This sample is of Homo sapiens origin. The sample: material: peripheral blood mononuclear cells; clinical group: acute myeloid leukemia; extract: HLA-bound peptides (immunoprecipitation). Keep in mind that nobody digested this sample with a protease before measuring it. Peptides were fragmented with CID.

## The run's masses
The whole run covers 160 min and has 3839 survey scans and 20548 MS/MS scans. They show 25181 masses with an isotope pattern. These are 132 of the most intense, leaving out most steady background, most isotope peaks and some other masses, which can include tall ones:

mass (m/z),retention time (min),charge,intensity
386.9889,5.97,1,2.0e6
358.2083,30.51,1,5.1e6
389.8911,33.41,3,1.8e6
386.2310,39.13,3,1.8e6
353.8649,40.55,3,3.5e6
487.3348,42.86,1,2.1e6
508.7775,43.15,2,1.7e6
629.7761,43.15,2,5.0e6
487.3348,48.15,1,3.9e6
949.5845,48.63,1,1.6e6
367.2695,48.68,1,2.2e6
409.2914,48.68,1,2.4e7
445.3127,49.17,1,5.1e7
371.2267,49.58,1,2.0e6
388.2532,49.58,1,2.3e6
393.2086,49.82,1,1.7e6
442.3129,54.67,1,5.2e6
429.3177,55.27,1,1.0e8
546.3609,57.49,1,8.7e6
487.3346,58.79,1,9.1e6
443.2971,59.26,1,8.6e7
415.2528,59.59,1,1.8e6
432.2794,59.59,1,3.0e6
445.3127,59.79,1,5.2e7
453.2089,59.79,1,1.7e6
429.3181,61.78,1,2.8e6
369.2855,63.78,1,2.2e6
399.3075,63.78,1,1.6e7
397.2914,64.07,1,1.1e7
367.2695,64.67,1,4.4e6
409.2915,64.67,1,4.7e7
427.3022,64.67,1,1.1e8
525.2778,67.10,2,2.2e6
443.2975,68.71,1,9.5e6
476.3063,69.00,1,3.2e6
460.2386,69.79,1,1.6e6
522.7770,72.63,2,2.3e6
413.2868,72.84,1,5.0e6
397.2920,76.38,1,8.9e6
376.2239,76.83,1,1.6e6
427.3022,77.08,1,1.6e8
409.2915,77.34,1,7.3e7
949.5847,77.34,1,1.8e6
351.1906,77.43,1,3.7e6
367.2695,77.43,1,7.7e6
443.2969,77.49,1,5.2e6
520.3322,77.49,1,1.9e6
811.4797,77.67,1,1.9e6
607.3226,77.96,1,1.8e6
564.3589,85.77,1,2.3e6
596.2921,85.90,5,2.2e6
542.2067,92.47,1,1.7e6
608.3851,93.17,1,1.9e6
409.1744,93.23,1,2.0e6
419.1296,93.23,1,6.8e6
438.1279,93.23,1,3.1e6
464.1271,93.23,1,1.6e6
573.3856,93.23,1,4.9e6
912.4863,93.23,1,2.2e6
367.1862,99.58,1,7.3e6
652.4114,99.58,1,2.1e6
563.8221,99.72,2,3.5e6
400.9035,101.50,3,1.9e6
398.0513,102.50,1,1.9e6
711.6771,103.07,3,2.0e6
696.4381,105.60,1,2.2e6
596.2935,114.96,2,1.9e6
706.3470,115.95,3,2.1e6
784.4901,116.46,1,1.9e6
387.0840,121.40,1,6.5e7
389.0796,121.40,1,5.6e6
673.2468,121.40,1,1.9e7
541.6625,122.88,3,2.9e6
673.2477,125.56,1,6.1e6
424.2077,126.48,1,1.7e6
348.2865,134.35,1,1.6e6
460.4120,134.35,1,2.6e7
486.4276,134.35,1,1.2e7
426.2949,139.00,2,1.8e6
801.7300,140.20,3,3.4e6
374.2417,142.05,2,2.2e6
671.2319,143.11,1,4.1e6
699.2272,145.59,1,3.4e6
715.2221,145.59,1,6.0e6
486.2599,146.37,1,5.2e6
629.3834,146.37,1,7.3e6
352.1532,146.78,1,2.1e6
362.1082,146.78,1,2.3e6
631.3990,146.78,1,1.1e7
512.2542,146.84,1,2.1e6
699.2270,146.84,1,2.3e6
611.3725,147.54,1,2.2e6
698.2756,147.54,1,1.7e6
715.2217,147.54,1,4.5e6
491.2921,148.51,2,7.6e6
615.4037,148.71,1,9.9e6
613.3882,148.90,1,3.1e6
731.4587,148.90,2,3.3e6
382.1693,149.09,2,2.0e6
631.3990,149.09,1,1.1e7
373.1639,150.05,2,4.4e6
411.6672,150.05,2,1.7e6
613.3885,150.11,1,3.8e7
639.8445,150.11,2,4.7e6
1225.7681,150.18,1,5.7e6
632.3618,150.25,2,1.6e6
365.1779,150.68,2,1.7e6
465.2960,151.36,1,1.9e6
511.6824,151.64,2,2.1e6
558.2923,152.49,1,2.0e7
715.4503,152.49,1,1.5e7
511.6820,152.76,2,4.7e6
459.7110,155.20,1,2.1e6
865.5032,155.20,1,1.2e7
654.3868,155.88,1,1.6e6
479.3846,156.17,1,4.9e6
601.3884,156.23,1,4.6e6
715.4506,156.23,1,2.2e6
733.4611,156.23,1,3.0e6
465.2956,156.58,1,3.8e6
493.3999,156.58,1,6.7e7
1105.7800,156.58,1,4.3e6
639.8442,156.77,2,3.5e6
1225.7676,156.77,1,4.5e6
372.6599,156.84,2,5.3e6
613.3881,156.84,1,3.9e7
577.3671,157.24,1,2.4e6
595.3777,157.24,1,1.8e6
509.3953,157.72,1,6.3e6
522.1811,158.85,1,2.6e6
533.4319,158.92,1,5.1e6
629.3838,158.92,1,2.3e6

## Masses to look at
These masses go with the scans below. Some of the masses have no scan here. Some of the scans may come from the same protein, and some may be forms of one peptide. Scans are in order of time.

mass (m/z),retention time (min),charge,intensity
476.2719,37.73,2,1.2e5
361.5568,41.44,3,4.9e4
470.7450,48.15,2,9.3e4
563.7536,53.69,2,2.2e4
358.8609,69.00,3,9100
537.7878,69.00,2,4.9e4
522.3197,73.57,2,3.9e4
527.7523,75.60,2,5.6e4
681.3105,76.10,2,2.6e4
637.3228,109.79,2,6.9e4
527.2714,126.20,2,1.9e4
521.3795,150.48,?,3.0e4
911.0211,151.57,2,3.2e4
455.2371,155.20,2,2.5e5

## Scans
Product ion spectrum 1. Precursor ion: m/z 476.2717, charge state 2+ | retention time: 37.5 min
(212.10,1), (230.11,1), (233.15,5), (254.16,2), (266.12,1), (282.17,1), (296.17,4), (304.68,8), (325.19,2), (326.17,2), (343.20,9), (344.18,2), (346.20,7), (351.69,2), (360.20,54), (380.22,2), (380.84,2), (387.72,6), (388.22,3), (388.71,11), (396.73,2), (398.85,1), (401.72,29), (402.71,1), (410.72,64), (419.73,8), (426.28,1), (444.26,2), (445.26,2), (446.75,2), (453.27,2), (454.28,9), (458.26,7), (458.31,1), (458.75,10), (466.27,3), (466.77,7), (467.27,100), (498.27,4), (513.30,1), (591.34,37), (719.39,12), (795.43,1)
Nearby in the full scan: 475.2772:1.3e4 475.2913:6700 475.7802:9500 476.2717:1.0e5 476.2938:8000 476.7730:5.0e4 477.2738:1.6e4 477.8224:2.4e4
Sequences that fit: {"RPTVHQTL": "99%"}
Fragment matches:
ion	m/z
p-H2O++	467.27
b7++	410.72
b6++	360.20
b5	591.34
b7-H2O++	401.72
b6	719.39
y3-H2O	343.20
b4	454.28
y2	233.15
y4	498.27
b5++	296.17
y3-NH3	344.18
b2	254.16
b6-NH3++	351.69
a4	426.28
int(QT)	230.11
y7	795.43
int(QT-H2O)	212.10
int(HQ)	266.12

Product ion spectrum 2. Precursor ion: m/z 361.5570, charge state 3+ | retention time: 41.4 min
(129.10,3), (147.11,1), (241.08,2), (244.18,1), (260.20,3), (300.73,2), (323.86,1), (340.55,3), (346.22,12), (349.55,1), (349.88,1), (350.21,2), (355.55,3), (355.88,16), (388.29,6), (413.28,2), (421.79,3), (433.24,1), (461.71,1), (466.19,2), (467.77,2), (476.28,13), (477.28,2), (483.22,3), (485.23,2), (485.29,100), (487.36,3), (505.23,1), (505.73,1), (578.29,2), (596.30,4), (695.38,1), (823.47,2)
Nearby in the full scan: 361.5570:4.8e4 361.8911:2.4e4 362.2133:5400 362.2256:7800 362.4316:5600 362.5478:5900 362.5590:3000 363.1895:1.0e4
Sequences that fit: {"(pyro)-QNKELKVKL": "95%"}
Fragment matches:
ion	m/z
p-NH3+++	355.88
b8++	476.28
b5	596.30
p-H2O+++	355.55
b4	483.22
y4	487.36
y2	260.20
y5++	300.73
b8-NH3++	467.77
b4-NH3	466.19
b5-H2O	578.29
b7	823.47
y4++	244.18

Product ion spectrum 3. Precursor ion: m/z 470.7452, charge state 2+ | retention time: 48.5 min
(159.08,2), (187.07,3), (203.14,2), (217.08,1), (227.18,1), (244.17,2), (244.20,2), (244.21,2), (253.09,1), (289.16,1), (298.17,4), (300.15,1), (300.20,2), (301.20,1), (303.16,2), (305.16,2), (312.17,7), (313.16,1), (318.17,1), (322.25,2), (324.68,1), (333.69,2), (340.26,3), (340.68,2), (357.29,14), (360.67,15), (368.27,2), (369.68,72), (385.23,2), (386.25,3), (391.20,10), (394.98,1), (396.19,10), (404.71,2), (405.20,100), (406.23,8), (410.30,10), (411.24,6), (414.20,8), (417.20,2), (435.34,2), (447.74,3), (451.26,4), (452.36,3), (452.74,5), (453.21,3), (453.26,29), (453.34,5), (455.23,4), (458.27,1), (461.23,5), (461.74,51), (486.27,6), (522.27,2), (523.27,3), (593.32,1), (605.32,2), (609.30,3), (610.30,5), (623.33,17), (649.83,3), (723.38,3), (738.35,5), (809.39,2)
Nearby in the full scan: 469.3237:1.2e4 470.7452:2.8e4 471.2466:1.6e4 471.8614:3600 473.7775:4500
Sequences that fit: {"ERSIHDAL": "50%", "ERSLHDAL": "25%", "ERSLHDAI": "25%"}
Fragment matches for the leading candidate:
ion	m/z
b7++	405.20
b6++	369.68
p-H2O++	461.74
b5	623.33
b6-H2O++	360.67
b7-H2O++	396.19
y7++	406.23
b5++	312.17
b4	486.27
b6	738.35
y4	455.23
int(DA)	187.07
int(DA-CO)	159.08
b5-H2O++	303.16
y2	203.14
b5-H2O	605.32
b7	809.39
y3	318.17
int(HD)	253.09
y3-H2O	300.15
a4	458.27

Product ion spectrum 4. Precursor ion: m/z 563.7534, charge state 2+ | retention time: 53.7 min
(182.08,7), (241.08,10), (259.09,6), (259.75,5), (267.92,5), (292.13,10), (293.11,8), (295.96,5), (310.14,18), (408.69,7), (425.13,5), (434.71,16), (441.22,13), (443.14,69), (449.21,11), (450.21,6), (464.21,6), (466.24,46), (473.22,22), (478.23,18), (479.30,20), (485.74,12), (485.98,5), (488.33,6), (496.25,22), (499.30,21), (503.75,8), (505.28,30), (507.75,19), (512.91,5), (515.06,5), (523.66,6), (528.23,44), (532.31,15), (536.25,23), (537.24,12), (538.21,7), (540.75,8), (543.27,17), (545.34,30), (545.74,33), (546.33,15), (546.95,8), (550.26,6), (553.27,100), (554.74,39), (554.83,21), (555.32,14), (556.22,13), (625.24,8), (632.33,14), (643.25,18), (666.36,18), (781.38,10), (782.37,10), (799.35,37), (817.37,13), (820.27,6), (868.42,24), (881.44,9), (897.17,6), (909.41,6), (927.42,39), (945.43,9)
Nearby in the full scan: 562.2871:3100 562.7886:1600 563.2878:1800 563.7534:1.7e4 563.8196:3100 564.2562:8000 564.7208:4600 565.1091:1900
Sequences that fit: {"EESDLSRQY": "99%"}
Fragment matches:
ion	m/z
y4	553.27
b4-H2O	443.14
y3	466.24
b8-H2O	927.42
p-H2O++	554.74
b7-H2O	799.35
y7	868.42
y4-NH3	536.25
b8++	473.22
y5	666.36
y2	310.14
b6-H2O	643.25
y7++	434.71
b5-H2O	556.22
b7	817.37
y3-NH3	449.21
b2-H2O	241.08
y6	781.38
y2-H2O	292.13
b8	945.43
y2-NH3	293.11
b8-H2O++	464.21
b2	259.09

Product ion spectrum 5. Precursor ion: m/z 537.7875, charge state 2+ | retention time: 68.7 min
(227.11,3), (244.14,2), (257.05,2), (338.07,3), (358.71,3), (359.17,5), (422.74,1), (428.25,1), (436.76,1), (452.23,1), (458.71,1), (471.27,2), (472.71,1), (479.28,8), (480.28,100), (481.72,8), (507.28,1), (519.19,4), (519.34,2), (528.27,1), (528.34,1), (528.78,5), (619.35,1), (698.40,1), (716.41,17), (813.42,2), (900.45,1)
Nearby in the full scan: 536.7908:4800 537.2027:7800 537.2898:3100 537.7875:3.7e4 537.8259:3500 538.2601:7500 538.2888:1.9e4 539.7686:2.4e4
Sequences that fit: {"DSRPPFLSR": "99%"}
Fragment matches:
ion	m/z
y8++	480.28
y6	716.41
p-H2O++	528.78
b3	359.17
y6++	358.71
b7	813.42
y2-H2O	244.14
y8-H2O++	471.27
y5	619.35
b8	900.45
y7-NH3++	428.25
y7++	436.76
y6-H2O	698.40

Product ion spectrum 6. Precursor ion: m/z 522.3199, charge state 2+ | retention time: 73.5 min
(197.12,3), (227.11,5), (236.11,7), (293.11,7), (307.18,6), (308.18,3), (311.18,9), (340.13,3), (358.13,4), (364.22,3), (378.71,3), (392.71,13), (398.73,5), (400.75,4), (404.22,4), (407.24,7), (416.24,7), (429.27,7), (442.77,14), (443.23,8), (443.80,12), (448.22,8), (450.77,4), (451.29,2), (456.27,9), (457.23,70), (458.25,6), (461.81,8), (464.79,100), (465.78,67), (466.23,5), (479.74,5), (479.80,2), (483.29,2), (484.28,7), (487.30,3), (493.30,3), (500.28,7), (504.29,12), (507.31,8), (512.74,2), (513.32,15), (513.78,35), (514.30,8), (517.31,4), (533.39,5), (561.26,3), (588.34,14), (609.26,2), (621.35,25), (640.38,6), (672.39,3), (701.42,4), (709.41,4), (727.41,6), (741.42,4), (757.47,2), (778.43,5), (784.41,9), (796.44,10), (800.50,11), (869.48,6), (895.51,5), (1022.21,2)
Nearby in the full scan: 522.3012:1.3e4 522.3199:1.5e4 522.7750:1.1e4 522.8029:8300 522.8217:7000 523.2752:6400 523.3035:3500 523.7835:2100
Sequences that fit: {"SRVIAVDKR": "60%"}
Fragment matches:
ion	m/z
p-H2O++	513.32
y5	588.34
y7	800.50
y4-NH3	500.28
b2-NH3	227.11
y4	517.31
y6	701.42
b7	741.42
y7++	400.75

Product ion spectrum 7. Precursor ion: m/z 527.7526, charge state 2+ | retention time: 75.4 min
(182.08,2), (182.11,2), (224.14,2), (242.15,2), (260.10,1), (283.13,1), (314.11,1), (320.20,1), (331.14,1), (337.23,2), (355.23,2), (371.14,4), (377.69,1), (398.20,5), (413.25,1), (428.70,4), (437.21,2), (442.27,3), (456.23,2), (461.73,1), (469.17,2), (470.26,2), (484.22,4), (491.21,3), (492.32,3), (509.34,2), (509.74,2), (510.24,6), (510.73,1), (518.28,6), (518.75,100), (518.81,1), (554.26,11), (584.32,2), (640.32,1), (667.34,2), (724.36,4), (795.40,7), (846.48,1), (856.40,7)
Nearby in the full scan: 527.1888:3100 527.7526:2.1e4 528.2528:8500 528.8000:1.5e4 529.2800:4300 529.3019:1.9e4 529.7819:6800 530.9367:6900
Sequences that fit: {"QMAGLRDTY": "99%"}
Fragment matches:
ion	m/z
p-H2O++	518.75
y4	554.26
b8-NH3	856.40
y7	795.40
y7++	398.20
b5-NH3	484.22
y6	724.36
b4-NH3	371.14
b8-NH3++	428.70
b8++	437.21
y5	667.34
int(AGL)	242.15
b2	260.10
b6-NH3	640.32
b3-NH3	314.11
y2	283.13
b3	331.14
b7-H2O++	377.69

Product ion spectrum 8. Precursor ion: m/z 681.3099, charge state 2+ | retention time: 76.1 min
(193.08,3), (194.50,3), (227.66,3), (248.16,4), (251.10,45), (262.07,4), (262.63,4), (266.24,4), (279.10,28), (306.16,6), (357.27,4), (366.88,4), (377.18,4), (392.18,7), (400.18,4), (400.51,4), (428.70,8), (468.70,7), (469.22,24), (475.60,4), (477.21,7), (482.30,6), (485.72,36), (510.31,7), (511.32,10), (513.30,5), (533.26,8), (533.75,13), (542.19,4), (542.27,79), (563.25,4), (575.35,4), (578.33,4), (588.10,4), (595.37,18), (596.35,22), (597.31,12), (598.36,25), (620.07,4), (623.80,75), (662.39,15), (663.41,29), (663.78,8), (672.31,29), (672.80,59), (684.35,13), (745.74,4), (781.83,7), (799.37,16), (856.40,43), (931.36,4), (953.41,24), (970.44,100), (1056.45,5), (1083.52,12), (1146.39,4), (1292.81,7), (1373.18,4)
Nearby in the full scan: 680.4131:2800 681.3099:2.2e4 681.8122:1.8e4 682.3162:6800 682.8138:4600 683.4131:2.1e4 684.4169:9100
Sequences that fit: {"DYINGDSKYMR": "99%"}
Fragment matches:
ion	m/z
y8	970.44
y9++	542.27
y10++	623.80
p-NH3++	672.80
a2	251.10
y7	856.40
y8++	485.72
p-H2O++	672.31
b2	279.10
y3	469.22
y8-NH3	953.41
y6	799.37
y5	684.35
y9-NH3++	533.75
y4	597.31
y9	1083.52
y7++	428.70
y9-H2O++	533.26
b3	392.18
y8-NH3++	477.21
y2	306.16
b9	1056.45
y6++	400.18
b5	563.25

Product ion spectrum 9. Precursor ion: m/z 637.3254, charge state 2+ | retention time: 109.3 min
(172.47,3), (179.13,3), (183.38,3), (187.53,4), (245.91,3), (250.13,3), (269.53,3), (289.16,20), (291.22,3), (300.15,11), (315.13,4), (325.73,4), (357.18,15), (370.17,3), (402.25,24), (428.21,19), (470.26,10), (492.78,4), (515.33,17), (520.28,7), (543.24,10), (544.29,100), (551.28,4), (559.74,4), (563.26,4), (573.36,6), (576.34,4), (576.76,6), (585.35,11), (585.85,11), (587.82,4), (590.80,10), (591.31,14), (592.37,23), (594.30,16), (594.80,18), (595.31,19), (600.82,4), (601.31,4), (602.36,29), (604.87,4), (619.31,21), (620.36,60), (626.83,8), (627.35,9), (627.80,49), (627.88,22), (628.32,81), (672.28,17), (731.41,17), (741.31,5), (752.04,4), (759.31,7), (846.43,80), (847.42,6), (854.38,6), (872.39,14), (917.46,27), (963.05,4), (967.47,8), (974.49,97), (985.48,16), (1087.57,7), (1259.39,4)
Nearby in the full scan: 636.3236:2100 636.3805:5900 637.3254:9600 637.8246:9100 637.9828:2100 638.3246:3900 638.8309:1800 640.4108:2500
Sequences that fit: {"DALGADESLLNR": "99%"}
Fragment matches:
ion	m/z
y10++	544.29
y9	974.49
p-H2O++	628.32
y7	846.43
y5	602.36
y8	917.46
y3	402.25
y2	289.16
b5	428.21
y4	515.33
b7	672.28
y6	731.41
b10	985.48
b4	357.18
b9	872.39
b3	300.15
b6	543.24
b10-H2O	967.47
y10	1087.57
b8	759.31
b9-H2O	854.38
b8-H2O	741.31

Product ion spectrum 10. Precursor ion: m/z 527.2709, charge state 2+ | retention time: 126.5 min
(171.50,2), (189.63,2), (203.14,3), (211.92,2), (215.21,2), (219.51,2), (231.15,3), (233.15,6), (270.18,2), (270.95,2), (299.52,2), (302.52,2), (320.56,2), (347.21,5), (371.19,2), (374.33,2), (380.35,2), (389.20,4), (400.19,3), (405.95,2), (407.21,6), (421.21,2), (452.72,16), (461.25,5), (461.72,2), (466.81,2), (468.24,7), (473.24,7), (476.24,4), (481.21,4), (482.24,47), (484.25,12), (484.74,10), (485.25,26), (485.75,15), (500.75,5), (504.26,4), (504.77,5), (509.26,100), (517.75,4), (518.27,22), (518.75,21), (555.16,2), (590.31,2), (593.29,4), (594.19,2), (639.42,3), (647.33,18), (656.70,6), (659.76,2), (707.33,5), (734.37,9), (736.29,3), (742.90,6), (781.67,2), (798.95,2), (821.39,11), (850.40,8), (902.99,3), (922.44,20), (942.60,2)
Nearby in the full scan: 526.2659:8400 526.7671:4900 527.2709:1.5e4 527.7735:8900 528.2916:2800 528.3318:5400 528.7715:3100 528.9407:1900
Sequences that fit: {"KAFNWSSTL": "99%"}
Fragment matches:
ion	m/z
p-H2O++	518.27
p-NH3++	518.75
b8	922.44
b5	647.33
b8-H2O++	452.72
b7	821.39
b6	734.37
y4	407.21
y2	233.15
y6	707.33
b3	347.21
b4	461.25
y4-H2O	389.20
y5	593.29
b8++	461.72

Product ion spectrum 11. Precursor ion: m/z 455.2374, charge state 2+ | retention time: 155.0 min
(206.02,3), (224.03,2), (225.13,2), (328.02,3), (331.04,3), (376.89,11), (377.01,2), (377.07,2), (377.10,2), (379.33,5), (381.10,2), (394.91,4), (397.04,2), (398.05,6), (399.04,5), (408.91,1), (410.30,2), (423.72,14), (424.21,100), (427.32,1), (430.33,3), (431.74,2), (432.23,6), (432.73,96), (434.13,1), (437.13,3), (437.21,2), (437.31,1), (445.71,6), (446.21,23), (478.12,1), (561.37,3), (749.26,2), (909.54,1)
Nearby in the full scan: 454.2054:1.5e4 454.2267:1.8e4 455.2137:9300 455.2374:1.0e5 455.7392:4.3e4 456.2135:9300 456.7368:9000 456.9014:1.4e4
Sequences that fit: no reliable match

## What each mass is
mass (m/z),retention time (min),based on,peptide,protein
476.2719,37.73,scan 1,RPTVHQTL,ZMIZ1
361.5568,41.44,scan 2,(pyro)-QNKELKVKL,MYH9
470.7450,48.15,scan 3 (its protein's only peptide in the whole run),ERSIHDAL (I or L uncertain),CCT4 (or a close relative) (rests on one peptide)
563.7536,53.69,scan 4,EESDLSRQY,GTF3C1
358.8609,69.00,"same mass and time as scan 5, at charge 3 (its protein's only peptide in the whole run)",DSRPPFLSR,PKN1 (rests on one peptide)
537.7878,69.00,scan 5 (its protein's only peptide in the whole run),DSRPPFLSR,PKN1 (rests on one peptide)
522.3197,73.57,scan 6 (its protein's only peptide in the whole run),SRVIAVDKR (uncertain),"HEMK1, if the peptide is right (rests on one peptide)"
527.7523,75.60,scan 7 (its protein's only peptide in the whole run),QMAGLRDTY,SPC25 (rests on one peptide)
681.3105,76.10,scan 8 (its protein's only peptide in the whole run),DYINGDSKYMR,PARP11 (rests on one peptide)
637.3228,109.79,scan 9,DALGADESLLNR,PPP6R1
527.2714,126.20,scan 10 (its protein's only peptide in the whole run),KAFNWSSTL,ZNF429 (or a close relative) (rests on one peptide)
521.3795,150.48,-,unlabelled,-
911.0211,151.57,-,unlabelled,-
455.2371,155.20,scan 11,unlabelled,-